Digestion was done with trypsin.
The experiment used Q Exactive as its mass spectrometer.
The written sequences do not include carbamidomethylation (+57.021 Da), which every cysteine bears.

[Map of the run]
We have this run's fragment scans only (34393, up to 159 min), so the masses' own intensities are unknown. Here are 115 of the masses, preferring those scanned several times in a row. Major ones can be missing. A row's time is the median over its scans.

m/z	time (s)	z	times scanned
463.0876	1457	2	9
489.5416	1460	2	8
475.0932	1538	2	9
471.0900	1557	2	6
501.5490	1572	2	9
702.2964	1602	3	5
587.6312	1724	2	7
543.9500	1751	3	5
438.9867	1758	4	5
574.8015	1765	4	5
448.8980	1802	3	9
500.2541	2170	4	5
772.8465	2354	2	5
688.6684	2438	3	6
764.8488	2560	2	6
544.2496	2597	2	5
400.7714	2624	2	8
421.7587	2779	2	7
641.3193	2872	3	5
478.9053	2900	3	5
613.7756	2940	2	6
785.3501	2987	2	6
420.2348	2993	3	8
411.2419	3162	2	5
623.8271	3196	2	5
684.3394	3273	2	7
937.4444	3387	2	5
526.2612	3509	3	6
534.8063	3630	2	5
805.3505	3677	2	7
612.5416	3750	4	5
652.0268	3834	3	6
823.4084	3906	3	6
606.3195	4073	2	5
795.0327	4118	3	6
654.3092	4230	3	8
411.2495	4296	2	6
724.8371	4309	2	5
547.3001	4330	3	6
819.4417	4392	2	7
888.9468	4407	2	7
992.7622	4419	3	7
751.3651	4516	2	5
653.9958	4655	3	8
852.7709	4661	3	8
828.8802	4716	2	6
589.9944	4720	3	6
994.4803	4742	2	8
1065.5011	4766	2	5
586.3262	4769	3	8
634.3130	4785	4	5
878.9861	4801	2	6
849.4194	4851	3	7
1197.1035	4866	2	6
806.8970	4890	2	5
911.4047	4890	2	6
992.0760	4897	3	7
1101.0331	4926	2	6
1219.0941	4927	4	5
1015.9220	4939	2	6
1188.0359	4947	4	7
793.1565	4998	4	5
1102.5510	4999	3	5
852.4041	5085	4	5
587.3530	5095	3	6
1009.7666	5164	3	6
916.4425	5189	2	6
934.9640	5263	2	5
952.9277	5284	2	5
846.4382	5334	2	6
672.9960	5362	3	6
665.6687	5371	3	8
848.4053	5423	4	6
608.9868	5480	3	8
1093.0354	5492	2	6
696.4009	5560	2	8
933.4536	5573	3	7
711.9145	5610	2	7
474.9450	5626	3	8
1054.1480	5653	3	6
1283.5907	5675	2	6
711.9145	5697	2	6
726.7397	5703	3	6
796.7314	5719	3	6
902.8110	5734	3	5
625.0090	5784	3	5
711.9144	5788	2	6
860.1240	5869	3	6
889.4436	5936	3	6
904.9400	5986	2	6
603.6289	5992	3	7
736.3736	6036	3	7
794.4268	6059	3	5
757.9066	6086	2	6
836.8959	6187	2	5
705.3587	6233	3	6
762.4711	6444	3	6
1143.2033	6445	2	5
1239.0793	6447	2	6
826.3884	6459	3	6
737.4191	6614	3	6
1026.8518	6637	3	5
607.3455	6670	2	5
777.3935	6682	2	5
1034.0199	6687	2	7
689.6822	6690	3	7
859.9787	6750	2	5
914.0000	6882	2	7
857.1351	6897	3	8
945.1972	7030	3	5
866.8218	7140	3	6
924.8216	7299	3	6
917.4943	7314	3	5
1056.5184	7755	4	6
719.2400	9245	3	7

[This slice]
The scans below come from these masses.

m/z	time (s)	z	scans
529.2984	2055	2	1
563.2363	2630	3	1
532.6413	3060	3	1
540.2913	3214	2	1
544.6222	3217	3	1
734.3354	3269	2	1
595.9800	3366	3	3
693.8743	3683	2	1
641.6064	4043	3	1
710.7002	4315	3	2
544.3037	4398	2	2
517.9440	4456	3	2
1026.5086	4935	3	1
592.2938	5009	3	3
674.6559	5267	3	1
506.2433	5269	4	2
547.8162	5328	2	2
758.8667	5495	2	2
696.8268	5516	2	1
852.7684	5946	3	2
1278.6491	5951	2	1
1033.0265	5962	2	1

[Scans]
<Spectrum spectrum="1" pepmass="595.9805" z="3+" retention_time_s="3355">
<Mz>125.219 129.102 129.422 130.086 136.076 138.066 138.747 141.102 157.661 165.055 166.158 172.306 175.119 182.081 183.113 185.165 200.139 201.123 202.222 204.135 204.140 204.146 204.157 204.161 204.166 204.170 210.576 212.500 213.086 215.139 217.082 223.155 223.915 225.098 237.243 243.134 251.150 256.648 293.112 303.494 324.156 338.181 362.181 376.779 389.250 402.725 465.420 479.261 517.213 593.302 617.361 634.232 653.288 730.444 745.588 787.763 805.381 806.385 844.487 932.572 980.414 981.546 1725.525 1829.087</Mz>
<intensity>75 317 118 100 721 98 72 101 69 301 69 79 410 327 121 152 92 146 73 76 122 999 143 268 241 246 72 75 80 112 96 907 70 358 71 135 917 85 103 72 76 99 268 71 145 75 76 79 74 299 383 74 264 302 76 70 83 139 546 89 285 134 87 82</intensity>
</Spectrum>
Annotated peaks: 175.119 [y1], 389.250 [y3], 617.361 [y5], 730.444 [y6], 844.487 [y7], 981.546 [y8], 251.150 [b2], 479.261 [b4], 593.302 [b5], 805.381 [b7], 362.181 [b3-H2O], 223.155 [a2]
Top candidate: HLEVNPDHNIVETLR
ID confidence: 99%

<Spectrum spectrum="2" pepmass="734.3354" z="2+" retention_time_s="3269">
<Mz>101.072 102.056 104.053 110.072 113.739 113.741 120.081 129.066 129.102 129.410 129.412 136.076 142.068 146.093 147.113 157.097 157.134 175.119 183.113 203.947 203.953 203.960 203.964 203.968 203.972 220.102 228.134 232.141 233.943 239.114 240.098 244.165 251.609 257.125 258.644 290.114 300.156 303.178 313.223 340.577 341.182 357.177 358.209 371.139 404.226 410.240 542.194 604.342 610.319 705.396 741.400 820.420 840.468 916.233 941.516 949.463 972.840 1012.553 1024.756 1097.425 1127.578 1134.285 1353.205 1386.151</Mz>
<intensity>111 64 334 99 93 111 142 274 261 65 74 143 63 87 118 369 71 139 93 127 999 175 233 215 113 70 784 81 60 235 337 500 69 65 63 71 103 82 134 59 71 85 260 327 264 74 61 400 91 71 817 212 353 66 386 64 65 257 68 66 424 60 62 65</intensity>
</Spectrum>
Annotated peaks: 147.113 [y1], 244.165 [y2], 358.209 [y3], 705.396 [y6], 820.420 [y7], 949.463 [y8], 257.125 [b2], 129.102 [y1-H2O], 341.182 [y3-NH3], 239.114 [b2-H2O], 240.098 [b2-NH3], 371.139 [b3-NH3], 101.072 [a1], 102.056 [E immonium], 104.053 [M immonium], 136.076 [Y immonium]
Top candidate: QQMMEDYAINPK
ID confidence: 99%
Looks chimeric with: VGALDATVHTVTAGR/2 at m/z 734.40, with 157.097 [b2], 175.119 [y1], 228.134 [b3], 232.141 [y2], 303.178 [y3], 404.226 [y4], 604.342 [y6], 741.400 [y7], 840.468 [y8], 941.516 [y9], 1012.553 [y10], 1127.578 [y11]

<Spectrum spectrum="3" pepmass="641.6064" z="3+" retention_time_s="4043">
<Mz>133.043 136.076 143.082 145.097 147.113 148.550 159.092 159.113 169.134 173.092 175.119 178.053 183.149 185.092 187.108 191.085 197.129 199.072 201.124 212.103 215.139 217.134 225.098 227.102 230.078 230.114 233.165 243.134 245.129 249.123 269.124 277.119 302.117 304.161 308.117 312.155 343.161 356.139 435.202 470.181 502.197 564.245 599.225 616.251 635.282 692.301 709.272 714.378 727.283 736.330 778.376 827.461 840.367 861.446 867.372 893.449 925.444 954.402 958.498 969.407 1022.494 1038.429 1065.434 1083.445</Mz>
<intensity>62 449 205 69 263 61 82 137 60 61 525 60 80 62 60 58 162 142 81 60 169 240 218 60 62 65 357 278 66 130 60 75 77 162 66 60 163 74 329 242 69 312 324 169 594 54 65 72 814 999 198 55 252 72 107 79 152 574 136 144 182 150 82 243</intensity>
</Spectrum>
Annotated peaks: 175.119 [y1], 304.161 [y2], 435.202 [y3], 564.245 [y4], 635.282 [y5], 736.330 [y6], 867.372 [y7], 954.402 [y8], 1083.445 [y9], 225.098 [b2], 356.139 [b3], 470.181 [b4], 599.225 [b5], 727.283 [b6], 840.367 [b7], 969.407 [b8], 1065.434 [y9-H2O], 709.272 [b6-H2O], 1038.429 [b9-H2O], 145.097 [internal TA-CO], 173.092 [internal TA], 215.139 [internal LE-CO], 243.134 [internal LE]
Top candidate: HSMNEQLESMTAEMER
ID confidence: 99%

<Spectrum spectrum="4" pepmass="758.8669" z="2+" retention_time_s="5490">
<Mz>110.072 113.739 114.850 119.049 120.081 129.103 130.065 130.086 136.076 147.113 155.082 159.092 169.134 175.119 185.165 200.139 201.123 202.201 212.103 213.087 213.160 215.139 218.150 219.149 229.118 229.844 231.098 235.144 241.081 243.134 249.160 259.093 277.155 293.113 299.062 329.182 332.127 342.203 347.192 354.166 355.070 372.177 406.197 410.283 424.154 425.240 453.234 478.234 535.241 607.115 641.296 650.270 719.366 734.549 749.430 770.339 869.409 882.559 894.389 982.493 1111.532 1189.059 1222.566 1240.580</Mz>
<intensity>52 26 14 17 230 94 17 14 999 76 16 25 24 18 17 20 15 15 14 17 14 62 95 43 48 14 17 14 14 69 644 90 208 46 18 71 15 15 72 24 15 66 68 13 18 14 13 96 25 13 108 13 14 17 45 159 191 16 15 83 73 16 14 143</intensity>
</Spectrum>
Annotated peaks: 147.113 [y1], 218.150 [y2], 347.192 [y3], 478.234 [y4], 641.296 [y5], 770.339 [y6], 869.409 [y7], 982.493 [y8], 1111.532 [y9], 1240.580 [y10], 277.155 [b2], 406.197 [b3], 535.241 [b4], 129.103 [y1-H2O], 130.086 [y1-NH3], 200.139 [y2-H2O], 201.123 [y2-NH3], 329.182 [y3-H2O], 1222.566 [y10-H2O], 249.160 [a2], 185.165 [internal LV-CO], 213.160 [internal LV], 215.139 [internal LE-CO], 229.118 [internal VE], 231.098 [internal EE-CO], 241.081 [internal EE-H2O], 243.134 [internal LE], 259.093 [internal EE], 293.113 [internal EY], 332.127 [internal MEA], 342.203 [internal ELV], 354.166 [internal LEE-H2O], 372.177 [internal LEE], 424.154 [internal EYM], 136.076 [Y immonium]
Top candidate: YLEELVEYMEAK
ID confidence: 99%

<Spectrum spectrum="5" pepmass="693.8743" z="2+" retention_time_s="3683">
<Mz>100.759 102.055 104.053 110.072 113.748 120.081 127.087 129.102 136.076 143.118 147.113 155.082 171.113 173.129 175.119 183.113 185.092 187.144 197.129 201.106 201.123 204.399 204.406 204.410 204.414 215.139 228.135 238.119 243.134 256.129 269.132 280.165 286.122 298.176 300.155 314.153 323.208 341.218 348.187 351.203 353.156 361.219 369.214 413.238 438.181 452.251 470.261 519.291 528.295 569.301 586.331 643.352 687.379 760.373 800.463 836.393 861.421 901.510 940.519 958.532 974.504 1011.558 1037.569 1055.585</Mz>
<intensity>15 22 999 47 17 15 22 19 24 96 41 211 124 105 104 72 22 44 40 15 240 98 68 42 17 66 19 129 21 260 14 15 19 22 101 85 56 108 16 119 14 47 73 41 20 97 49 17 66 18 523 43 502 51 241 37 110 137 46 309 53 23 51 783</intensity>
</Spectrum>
Annotated peaks: 175.119 [y1], 361.219 [y3], 586.331 [y5], 687.379 [y6], 800.463 [y7], 901.510 [y8], 958.532 [y9], 1055.585 [y10], 528.295 [y10++], 201.123 [b2], 569.301 [y5-NH3], 940.519 [y9-H2O], 1037.569 [y10-H2O], 519.291 [y10-H2O++], 183.113 [b2-H2O], 314.153 [b3-H2O], 173.129 [a2], 127.087 [internal PG-CO], 155.082 [internal PG], 187.144 [internal TI-CO], 197.129 [internal TI-H2O], 215.139 [internal TI], 238.119 [internal PGT-H2O], 256.129 [internal PGT], 286.122 [internal MPG], 369.214 [internal PGTI], 413.238 [internal TITP], 470.261 [internal PGTIT], 104.053 [M immonium]
Top candidate: LSMPGTITPQSVR
ID confidence: 99%

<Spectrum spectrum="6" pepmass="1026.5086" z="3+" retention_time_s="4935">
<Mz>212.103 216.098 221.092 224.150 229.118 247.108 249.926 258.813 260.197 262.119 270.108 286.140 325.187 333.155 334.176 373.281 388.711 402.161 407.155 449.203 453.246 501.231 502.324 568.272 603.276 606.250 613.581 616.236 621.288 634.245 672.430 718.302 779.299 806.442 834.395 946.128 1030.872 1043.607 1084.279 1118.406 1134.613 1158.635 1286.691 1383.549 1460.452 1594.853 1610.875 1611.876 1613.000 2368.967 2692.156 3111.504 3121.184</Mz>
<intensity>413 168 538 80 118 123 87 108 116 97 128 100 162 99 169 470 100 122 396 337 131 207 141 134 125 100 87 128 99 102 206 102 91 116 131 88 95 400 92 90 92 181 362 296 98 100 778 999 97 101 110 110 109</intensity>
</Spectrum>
Annotated peaks: 260.197 [y2], 373.281 [y3], 502.324 [y4], 672.430 [y6], 1043.607 [y9], 1158.635 [y10], 1286.691 [y11], 1610.875 [y14], 221.092 [b2], 334.176 [b3], 449.203 [b4], 621.288 [b6], 834.395 [b8], 603.276 [b6-H2O], 718.302 [b7-NH3], 212.103 [internal PN], 216.098 [internal TN], 229.118 [internal ID], 262.119 [internal GGF], 286.140 [internal GID], 325.187 [internal PNI], 333.155 [internal GGFA], 402.161 [internal DATN], 453.246 [internal PNIQ], 568.272 [internal PNIQD], 1611.876 [y14 iso1]
Top candidate: YGIDATNVGDEGGFAPNIQDNKEGLELLK
ID confidence: 90%

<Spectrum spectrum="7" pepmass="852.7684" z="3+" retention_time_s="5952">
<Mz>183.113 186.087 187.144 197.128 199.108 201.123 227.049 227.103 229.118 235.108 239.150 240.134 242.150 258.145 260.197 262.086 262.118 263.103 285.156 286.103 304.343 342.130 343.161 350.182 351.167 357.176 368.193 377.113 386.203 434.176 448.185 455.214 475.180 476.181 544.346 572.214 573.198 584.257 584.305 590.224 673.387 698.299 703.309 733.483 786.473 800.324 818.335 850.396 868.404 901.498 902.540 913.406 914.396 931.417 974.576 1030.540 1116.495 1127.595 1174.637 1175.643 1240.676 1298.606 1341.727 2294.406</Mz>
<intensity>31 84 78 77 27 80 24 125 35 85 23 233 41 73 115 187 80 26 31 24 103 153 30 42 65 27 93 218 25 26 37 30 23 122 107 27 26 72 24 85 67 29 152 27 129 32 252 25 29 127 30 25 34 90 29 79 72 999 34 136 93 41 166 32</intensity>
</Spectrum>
Annotated peaks: 260.197 [y2], 187.144 [y3++], 544.346 [y5], 673.387 [y6], 786.473 [y7], 901.498 [y8], 1030.540 [y9], 1127.595 [y10], 1240.676 [y11], 1341.727 [y12], 262.086 [b2], 377.113 [b3], 476.181 [b4], 590.224 [b5], 703.309 [b6], 818.335 [b7], 931.417 [b8], 1116.495 [b10], 572.214 [b5-H2O], 573.198 [b5-NH3], 800.324 [b7-H2O], 913.406 [b8-H2O], 914.396 [b8-NH3], 1298.606 [b12-H2O], 448.185 [a4], 183.113 [internal VT-H2O], 186.087 [internal QG], 199.108 [internal PE-CO], 201.123 [internal VT], 227.103 [internal PE], 229.118 [internal LD], 240.134 [internal GVT-H2O], 242.150 [internal IQ], 258.145 [internal GVT], 285.156 [internal QGV], 342.130 [internal PED], 343.161 [internal NLD], 357.176 [internal DIQ], 386.203 [internal QGVT], 455.214 [internal LPED], 584.257 [internal PEDLE], 698.299 [internal PEDLEN]
Top candidate: TCDVNLDIQGVTLPEDLENGLLK
ID confidence: 99%

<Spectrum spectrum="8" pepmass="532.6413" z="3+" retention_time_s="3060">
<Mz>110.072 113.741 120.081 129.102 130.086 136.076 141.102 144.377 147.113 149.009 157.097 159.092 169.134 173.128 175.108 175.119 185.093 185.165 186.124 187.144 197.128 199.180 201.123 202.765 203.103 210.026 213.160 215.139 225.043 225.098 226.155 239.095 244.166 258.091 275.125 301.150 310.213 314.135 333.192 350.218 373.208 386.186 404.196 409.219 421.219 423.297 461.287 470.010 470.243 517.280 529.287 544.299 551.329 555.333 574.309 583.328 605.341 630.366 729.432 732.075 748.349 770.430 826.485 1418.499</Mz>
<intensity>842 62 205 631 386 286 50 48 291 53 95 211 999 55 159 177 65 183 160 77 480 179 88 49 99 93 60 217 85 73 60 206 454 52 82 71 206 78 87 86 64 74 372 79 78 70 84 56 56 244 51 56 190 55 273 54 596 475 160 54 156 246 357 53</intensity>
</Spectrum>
Annotated peaks: 147.113 [y1], 244.166 [y2], 404.196 [y3], 517.280 [y4], 630.366 [y5], 729.432 [y6], 826.485 [y7], 213.160 [b2], 350.218 [b3], 574.309 [b5], 770.430 [b7], 129.102 [y1-H2O], 130.086 [y1-NH3], 226.155 [y2-H2O], 386.186 [y3-H2O], 185.165 [a2], 310.213 [internal PVI], 421.219 [internal HSPV], 423.297 [internal PVII], 583.328 [internal PVIIC], 110.072 [H immonium]
Top candidate: VLHHSPVPVIICPK
ID confidence: 99%

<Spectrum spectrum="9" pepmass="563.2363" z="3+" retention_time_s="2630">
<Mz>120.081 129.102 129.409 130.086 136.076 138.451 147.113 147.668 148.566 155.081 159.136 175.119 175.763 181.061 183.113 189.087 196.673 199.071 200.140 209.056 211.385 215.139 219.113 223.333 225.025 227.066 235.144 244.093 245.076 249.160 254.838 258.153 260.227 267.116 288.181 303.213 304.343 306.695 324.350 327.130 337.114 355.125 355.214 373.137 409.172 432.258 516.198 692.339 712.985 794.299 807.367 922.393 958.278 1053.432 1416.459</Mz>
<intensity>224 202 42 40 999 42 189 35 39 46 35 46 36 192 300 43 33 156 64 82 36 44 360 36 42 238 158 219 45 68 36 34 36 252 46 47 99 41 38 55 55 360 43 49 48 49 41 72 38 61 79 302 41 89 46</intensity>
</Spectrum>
Annotated peaks: 147.113 [y1], 303.213 [y2], 432.258 [y3], 692.339 [y5], 807.367 [y6], 922.393 [y7], 1053.432 [y8], 245.076 [b2], 373.137 [b3], 129.102 [y1-H2O], 130.086 [y1-NH3], 227.066 [b2-H2O], 355.125 [b3-H2O], 244.093 [internal DQ], 136.076 [Y immonium]
Top candidate: EDQVYMDDEMERK
ID confidence: 99%

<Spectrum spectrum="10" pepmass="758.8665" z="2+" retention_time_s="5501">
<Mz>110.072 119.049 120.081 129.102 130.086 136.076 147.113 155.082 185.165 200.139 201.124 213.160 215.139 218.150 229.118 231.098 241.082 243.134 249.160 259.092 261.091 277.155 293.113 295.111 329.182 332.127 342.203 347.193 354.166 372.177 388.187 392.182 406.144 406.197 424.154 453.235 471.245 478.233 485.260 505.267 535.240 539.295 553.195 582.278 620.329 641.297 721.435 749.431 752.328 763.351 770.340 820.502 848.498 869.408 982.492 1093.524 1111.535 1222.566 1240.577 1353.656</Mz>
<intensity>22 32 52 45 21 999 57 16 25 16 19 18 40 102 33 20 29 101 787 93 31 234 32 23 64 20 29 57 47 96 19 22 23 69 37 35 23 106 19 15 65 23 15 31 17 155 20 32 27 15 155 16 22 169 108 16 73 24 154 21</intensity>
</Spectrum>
Same precursor as scan 4 and at about the same time. Shared peaks include that scan's y3, y4, y5, y6, y7, y8, y9 and y10.
Annotated peaks: 147.113 [y1], 218.150 [y2], 347.193 [y3], 478.233 [y4], 641.297 [y5], 770.340 [y6], 869.408 [y7], 982.492 [y8], 1111.535 [y9], 1240.577 [y10], 1353.656 [y11], 277.155 [b2], 406.197 [b3], 535.240 [b4], 129.102 [y1-H2O], 130.086 [y1-NH3], 200.139 [y2-H2O], 201.124 [y2-NH3], 329.182 [y3-H2O], 752.328 [y6-H2O], 1093.524 [y9-H2O], 1222.566 [y10-H2O], 388.187 [b3-H2O], 249.160 [a2], 185.165 [internal LV-CO], 213.160 [internal LV], 215.139 [internal LE-CO], 229.118 [internal VE], 231.098 [internal EE-CO], 241.082 [internal EE-H2O], 243.134 [internal LE], 259.092 [internal EE], 261.091 [internal ME], 293.113 [internal EY], 295.111 [internal YM], 332.127 [internal MEA], 342.203 [internal ELV], 354.166 [internal LEE-H2O], 372.177 [internal LEE], 392.182 [internal VEY], 406.144 [internal EYM-H2O], 424.154 [internal EYM], 471.245 [internal EELV], 485.260 [internal LEEL], 505.267 [internal LVEY], 553.195 [internal EYME], 136.076 [Y immonium]
Top candidate: YLEELVEYMEAK
ID confidence: 99%

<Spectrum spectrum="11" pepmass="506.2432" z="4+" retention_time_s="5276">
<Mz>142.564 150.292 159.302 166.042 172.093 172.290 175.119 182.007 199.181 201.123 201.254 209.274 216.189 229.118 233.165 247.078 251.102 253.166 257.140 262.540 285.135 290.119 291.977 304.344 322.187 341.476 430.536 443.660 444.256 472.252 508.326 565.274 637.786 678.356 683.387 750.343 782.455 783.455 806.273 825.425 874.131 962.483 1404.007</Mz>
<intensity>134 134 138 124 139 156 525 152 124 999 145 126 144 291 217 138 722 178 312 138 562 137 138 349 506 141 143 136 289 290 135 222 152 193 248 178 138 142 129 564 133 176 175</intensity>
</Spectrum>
Annotated peaks: 175.119 [y1], 322.187 [y2], 565.274 [y4], 678.356 [y5], 825.425 [y6], 962.483 [y7], 472.252 [b4], 750.343 [b6], 253.166 [b2-NH3], 444.256 [a4]
Top candidate: LRDSYDYFHFLNEFR
ID confidence: 99%

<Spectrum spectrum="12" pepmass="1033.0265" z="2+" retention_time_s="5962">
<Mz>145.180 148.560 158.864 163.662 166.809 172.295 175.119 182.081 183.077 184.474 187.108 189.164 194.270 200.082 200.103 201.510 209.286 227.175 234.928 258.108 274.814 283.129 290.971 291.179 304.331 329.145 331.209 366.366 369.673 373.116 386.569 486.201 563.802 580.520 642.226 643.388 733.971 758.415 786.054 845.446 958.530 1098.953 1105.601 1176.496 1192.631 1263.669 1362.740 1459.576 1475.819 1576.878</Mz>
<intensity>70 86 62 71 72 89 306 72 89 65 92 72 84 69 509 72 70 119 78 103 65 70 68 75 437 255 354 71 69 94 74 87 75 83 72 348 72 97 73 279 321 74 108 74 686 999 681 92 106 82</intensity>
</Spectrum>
Annotated peaks: 175.119 [y1], 331.209 [y3], 643.388 [y6], 758.415 [y7], 845.446 [y8], 958.530 [y9], 1105.601 [y10], 1192.631 [y11], 1263.669 [y12], 1362.740 [y13], 1475.819 [y14], 1576.878 [y15], 200.103 [b2], 329.145 [b3], 183.077 [b2-NH3], 258.108 [internal QE]
Top candidate: AQECTIVASFLSDQLAGVR
ID confidence: 99%

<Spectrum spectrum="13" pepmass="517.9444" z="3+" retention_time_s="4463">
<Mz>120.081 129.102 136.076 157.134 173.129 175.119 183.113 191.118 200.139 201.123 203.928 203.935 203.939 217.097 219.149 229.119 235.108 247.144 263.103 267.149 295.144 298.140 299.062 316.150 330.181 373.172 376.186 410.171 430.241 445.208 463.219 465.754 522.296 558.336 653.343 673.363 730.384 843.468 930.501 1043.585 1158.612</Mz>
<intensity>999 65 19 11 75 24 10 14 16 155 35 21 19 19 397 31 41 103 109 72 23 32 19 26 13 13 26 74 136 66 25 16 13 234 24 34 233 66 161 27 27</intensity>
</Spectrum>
Annotated peaks: 175.119 [y1], 430.241 [y4], 558.336 [y5], 673.363 [y6], 730.384 [y7], 843.468 [y8], 930.501 [y9], 465.754 [y9++], 1043.585 [y10], 522.296 [y10++], 1158.612 [y11], 653.343 [y12++], 247.144 [b2], 219.149 [a2], 173.129 [internal IS-CO], 183.113 [internal IS-H2O], 201.123 [internal IS], 229.119 [internal DI], 235.108 [internal FD-CO], 263.103 [internal FD], 267.149 [internal FF-CO], 295.144 [internal FF], 298.140 [internal DIS-H2O], 316.150 [internal DIS], 373.172 [internal SIGD], 376.186 [internal FDI], 410.171 [internal FFD], 463.219 [internal FDIS], 120.081 [F immonium]
Top candidate: VFFDISIGDKPTGR
ID confidence: 99%

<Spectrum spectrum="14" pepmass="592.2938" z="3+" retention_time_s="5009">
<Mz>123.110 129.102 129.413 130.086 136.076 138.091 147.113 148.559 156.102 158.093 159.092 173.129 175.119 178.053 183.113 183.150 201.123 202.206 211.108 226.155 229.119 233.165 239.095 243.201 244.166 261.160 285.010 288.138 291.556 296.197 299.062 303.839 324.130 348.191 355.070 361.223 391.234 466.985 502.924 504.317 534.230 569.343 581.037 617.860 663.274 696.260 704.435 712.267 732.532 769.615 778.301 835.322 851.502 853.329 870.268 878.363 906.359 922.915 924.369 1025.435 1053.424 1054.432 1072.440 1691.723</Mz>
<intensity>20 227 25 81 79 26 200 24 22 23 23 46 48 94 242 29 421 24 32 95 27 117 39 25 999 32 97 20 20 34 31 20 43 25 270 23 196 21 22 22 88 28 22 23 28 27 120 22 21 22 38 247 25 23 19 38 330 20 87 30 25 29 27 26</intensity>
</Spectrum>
Annotated peaks: 147.113 [y1], 244.166 [y2], 391.234 [y3], 504.317 [y4], 704.435 [y6], 851.502 [y7], 229.119 [b2], 853.329 [b8], 924.369 [b9], 129.102 [y1-H2O], 130.086 [y1-NH3], 226.155 [y2-H2O], 211.108 [b2-H2O], 534.230 [b5-H2O], 663.274 [b6-H2O], 778.301 [b7-H2O], 835.322 [b8-H2O], 906.359 [b9-H2O], 1053.424 [b10-H2O], 201.123 [a2], 233.165 [internal FL-CO], 261.160 [internal FL], 324.130 [internal GEH], 348.191 [internal FLS], 1054.432 [b10-H2O iso1]
Top candidate: EVGEHEDGAFLSLFPK
ID confidence: 99%

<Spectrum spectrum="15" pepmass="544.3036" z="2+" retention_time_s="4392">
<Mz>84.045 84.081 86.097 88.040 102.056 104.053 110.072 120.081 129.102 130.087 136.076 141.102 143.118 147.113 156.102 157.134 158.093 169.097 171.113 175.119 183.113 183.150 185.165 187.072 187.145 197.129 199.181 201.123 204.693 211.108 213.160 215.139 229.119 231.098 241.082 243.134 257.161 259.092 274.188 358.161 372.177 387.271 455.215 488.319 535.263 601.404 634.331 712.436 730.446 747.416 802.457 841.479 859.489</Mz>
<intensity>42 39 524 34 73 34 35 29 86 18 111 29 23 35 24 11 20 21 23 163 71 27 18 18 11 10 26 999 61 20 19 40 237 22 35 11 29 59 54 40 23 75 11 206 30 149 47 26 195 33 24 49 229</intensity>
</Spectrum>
Annotated peaks: 175.119 [y1], 274.188 [y2], 387.271 [y3], 488.319 [y4], 601.404 [y5], 730.446 [y6], 859.489 [y7], 229.119 [b2], 358.161 [b3], 158.093 [y1-NH3], 257.161 [y2-NH3], 712.436 [y6-H2O], 841.479 [y7-H2O], 211.108 [b2-H2O], 88.040 [a1], 201.123 [a2], 185.165 [internal LV-CO], 187.145 [internal LT-CO], 197.129 [internal LT-H2O], 213.160 [internal LV], 215.139 [internal LT], 231.098 [internal EE-CO], 241.082 [internal EE-H2O], 243.134 [internal LE], 259.092 [internal EE], 372.177 [internal LEE], 84.045 [E-H2O immonium], 86.097 [L/I immonium], 102.056 [E immonium]
Top candidate: DLEELTLVR
ID confidence: 99%

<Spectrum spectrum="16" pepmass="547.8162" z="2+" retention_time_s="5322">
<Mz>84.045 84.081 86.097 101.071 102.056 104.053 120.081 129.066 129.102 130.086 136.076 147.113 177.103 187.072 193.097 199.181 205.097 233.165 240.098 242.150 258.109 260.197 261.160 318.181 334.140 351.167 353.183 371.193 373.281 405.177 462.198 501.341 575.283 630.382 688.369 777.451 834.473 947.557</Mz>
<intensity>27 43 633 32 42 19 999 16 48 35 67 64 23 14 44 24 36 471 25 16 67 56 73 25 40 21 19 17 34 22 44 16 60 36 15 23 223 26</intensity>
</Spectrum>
Annotated peaks: 147.113 [y1], 260.197 [y2], 373.281 [y3], 501.341 [y4], 630.382 [y5], 777.451 [y6], 834.473 [y7], 947.557 [y8], 261.160 [b2], 318.181 [b3], 129.102 [y1-H2O], 130.086 [y1-NH3], 233.165 [a2], 177.103 [internal GF-CO], 205.097 [internal GF], 240.098 [internal EQ-H2O], 242.150 [internal QI], 258.109 [internal EQ], 334.140 [internal GFE], 353.183 [internal EQI-H2O], 371.193 [internal EQI], 405.177 [internal FEQ], 462.198 [internal GFEQ], 84.045 [E-H2O immonium], 84.081 [K-NH3 immonium], 86.097 [L/I immonium], 101.071 [Q immonium], 102.056 [E immonium], 120.081 [F immonium]
Top candidate: FLGFEQILK
ID confidence: 99%

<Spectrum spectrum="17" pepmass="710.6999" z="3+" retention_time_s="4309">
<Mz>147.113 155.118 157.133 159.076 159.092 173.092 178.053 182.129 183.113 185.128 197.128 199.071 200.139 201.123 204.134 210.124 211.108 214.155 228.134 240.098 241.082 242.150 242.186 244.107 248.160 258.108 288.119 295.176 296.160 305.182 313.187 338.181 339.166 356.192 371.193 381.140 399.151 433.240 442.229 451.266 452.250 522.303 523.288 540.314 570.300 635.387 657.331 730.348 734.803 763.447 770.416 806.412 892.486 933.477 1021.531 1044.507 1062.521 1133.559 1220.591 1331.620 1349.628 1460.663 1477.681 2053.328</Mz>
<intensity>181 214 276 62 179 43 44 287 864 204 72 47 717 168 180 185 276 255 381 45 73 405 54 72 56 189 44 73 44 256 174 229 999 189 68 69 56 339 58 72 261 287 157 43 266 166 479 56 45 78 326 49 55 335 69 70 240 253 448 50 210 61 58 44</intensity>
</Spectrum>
Annotated peaks: 147.113 [y1], 204.134 [y2], 305.182 [y3], 433.240 [y5], 570.300 [y6], 657.331 [y7], 770.416 [y8], 933.477 [y9], 1062.521 [y10], 1133.559 [y11], 1220.591 [y12], 1349.628 [y13], 1477.681 [y14], 228.134 [b2], 356.192 [b3], 540.314 [b5], 1044.507 [y10-H2O], 1331.620 [y13-H2O], 1460.663 [y14-NH3], 730.348 [y14-H2O++], 210.124 [b2-H2O], 211.108 [b2-NH3], 338.181 [b3-H2O], 339.166 [b3-NH3], 451.266 [b4-H2O], 452.250 [b4-NH3], 522.303 [b5-H2O], 523.288 [b5-NH3], 635.387 [b6-H2O], 763.447 [b7-H2O], 892.486 [b8-H2O], 200.139 [a2], 157.133 [internal IA-CO], 159.076 [internal SA], 173.092 [internal AT], 183.113 [internal LS-H2O], 185.128 [internal IA], 201.123 [internal LS], 214.155 [internal QI-CO], 240.098 [internal QE-H2O], 242.150 [internal QI], 258.108 [internal QE], 288.119 [internal ESA], 313.187 [internal QIA], 371.193 [internal LQE], 442.229 [internal ALQE]
Top candidate: QVQIALQESAEYLSHGATGK
ID confidence: 99%

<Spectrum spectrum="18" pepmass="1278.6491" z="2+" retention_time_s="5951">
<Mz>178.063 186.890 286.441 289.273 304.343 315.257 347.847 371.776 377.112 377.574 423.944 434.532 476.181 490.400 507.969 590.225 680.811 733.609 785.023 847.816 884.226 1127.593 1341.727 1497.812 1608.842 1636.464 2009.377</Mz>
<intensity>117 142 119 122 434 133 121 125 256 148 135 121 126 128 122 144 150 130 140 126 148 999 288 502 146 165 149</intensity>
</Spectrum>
The same neutral mass as scan 7, in a different charge state and at about the same time. Shared peaks include that scan's b3, b4, b5, y10 and y12.
Annotated peaks: 1127.593 [y10], 1341.727 [y12], 1497.812 [y14], 377.112 [b3], 476.181 [b4], 590.225 [b5], 1608.842 [y15-NH3]
Top candidate: TCDVNLDIQGVTLPEDLENGLLK
ID confidence: 90%

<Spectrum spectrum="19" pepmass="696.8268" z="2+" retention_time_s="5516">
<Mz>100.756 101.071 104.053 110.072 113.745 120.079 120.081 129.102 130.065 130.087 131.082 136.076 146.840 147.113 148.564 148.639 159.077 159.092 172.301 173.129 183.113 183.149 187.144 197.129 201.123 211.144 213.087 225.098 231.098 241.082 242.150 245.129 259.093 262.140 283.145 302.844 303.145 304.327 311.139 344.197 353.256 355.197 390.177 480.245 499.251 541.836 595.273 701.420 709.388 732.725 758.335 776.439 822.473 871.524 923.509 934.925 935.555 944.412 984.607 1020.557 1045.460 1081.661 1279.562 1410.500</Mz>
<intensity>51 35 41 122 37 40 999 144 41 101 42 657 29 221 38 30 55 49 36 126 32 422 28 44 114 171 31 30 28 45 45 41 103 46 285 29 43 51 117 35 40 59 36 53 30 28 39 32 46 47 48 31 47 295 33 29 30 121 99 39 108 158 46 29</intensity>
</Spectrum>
Annotated peaks: 147.113 [y1], 262.140 [y2], 480.245 [y4], 595.273 [y5], 758.335 [y6], 944.412 [y7], 1045.460 [y8], 1279.562 [y10], 201.123 [b2], 129.102 [y1-H2O], 130.087 [y1-NH3], 183.113 [b2-H2O], 173.129 [a2], 120.081 [F immonium], 136.076 [Y immonium], 159.092 [W immonium]
Top candidate: ISFTWYDAFDK
ID confidence: 99%
Looks chimeric with: YFPLGLQEALLK/2 at m/z 696.40, with 311.139 [b2], 701.420 [y6], 871.524 [y8], 984.607 [y9], 1081.661 [y10]

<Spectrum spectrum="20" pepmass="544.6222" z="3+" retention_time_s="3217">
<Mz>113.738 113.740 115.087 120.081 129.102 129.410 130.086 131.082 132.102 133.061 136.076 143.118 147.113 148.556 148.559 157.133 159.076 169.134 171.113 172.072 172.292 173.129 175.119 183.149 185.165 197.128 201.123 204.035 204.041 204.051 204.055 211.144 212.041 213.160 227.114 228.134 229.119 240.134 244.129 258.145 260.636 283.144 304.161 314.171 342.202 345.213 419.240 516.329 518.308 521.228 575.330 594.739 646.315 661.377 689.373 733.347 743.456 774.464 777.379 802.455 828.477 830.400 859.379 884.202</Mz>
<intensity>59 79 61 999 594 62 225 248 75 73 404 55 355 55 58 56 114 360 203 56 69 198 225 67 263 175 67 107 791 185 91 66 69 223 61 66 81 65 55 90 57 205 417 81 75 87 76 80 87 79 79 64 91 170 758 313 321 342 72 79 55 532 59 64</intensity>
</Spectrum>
Annotated peaks: 175.119 [y1], 304.161 [y2], 646.315 [y5], 733.347 [y6], 830.400 [y7], 419.240 [b3], 518.308 [b4], 575.330 [b5], 689.373 [b6], 802.455 [b7], 120.081 [b2-NH3++], 661.377 [a6], 774.464 [a7], 136.076 [Y immonium]
Top candidate: RVYVGNLPSNIDER
ID confidence: 99%

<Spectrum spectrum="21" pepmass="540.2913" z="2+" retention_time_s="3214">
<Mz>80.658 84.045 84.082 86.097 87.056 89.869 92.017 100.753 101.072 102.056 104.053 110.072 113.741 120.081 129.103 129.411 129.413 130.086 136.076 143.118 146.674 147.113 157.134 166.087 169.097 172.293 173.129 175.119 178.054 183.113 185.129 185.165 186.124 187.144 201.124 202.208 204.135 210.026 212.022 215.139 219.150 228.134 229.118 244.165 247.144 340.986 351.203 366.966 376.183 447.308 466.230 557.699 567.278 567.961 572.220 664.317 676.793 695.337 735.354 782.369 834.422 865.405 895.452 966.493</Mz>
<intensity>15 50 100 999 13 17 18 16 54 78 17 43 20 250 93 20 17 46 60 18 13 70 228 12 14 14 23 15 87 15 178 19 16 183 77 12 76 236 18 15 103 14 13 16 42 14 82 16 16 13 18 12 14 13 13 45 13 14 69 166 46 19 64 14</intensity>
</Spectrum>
Annotated peaks: 147.113 [y1], 204.135 [y2], 351.203 [y3], 466.230 [y4], 567.278 [y5], 695.337 [y6], 782.369 [y7], 895.452 [y8], 966.493 [y9], 185.129 [b2], 129.103 [y1-H2O], 130.086 [y1-NH3], 186.124 [y2-H2O], 157.134 [a2], 173.129 [internal IS-CO], 183.113 [internal IS-H2O], 201.124 [internal IS], 84.045 [Q-NH3 immonium], 84.082 [K-NH3 immonium], 86.097 [L/I immonium], 101.072 [Q immonium], 120.081 [F immonium]
Top candidate: LAISQTDFGK
ID confidence: 99%

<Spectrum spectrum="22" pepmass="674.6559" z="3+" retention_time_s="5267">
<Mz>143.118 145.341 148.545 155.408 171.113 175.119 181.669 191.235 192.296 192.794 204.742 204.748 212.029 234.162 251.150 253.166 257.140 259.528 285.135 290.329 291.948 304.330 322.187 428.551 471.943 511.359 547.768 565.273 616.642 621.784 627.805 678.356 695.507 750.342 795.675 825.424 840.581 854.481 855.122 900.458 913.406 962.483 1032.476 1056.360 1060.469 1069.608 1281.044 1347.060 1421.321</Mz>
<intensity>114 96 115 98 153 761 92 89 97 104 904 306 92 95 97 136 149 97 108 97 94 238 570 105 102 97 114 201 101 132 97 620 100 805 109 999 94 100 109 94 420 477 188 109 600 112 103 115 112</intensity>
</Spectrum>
Same neutral mass as scan 11, at another charge and at about the same time. Shared peaks include scan 11's b6, y1, y2, y4, y5, y6 and y7.
Annotated peaks: 175.119 [y1], 322.187 [y2], 565.273 [y4], 678.356 [y5], 825.424 [y6], 962.483 [y7], 750.342 [b6], 913.406 [b7], 1060.469 [b8], 627.805 [y9-H2O++], 253.166 [b2-NH3], 1032.476 [a8], 257.140 [internal FH-CO], 285.135 [internal FH]
Top candidate: LRDSYDYFHFLNEFR
ID confidence: 99%

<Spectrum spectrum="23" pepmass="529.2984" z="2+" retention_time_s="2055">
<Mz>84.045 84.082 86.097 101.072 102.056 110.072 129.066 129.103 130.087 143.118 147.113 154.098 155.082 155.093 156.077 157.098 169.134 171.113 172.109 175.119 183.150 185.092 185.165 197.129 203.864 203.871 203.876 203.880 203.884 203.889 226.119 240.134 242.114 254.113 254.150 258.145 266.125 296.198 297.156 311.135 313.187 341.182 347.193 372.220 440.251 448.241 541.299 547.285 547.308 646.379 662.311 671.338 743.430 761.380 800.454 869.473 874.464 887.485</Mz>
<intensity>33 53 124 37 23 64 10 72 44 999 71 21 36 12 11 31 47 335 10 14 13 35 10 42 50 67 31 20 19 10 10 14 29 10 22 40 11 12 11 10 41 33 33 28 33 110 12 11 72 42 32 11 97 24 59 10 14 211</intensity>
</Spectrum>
Annotated peaks: 147.113 [y1], 347.193 [y3], 448.241 [y4], 547.308 [y5], 646.379 [y6], 743.430 [y7], 372.220 [y7++], 800.454 [y8], 887.485 [y9], 171.113 [b2], 258.145 [b3], 129.103 [y1-H2O], 130.087 [y1-NH3], 869.473 [y9-H2O], 240.134 [b3-H2O], 297.156 [b4-H2O], 143.118 [a2], 155.082 [internal GP], 169.134 [internal PV-CO], 197.129 [internal PV], 242.114 [internal SGP], 254.150 [internal GPV], 296.198 [internal PVV], 341.182 [internal VSGP], 84.045 [E-H2O immonium], 84.082 [K-NH3 immonium], 102.056 [E immonium]
Top candidate: AVSGPVVTAEK
ID confidence: 99%

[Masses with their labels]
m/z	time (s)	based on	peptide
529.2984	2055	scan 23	AVSGPVVTAEK
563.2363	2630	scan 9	EDQVYMDDEMERK
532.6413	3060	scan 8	VLHHSPVPVIICPK
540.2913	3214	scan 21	LAISQTDFGK
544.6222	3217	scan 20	RVYVGNLPSNIDER
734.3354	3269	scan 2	QQMMEDYAINPK
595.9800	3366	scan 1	HLEVNPDHNIVETLR
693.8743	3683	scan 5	LSMPGTITPQSVR
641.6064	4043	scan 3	HSMNEQLESMTAEMER
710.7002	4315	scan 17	QVQIALQESAEYLSHGATGK
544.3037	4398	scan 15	DLEELTLVR
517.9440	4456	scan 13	VFFDISIGDKPTGR
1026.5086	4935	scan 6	YGIDATNVGDEGGFAPNIQDNKEGLELLK
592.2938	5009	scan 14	EVGEHEDGAFLSLFPK
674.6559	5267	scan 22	LRDSYDYFHFLNEFR
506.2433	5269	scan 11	LRDSYDYFHFLNEFR
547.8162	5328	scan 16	FLGFEQILK
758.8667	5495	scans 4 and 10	YLEELVEYMEAK
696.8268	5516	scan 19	ISFTWYDAFDK
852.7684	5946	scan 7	TCDVNLDIQGVTLPEDLENGLLK
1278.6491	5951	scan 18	TCDVNLDIQGVTLPEDLENGLLK
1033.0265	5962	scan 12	AQECTIVASFLSDQLAGVR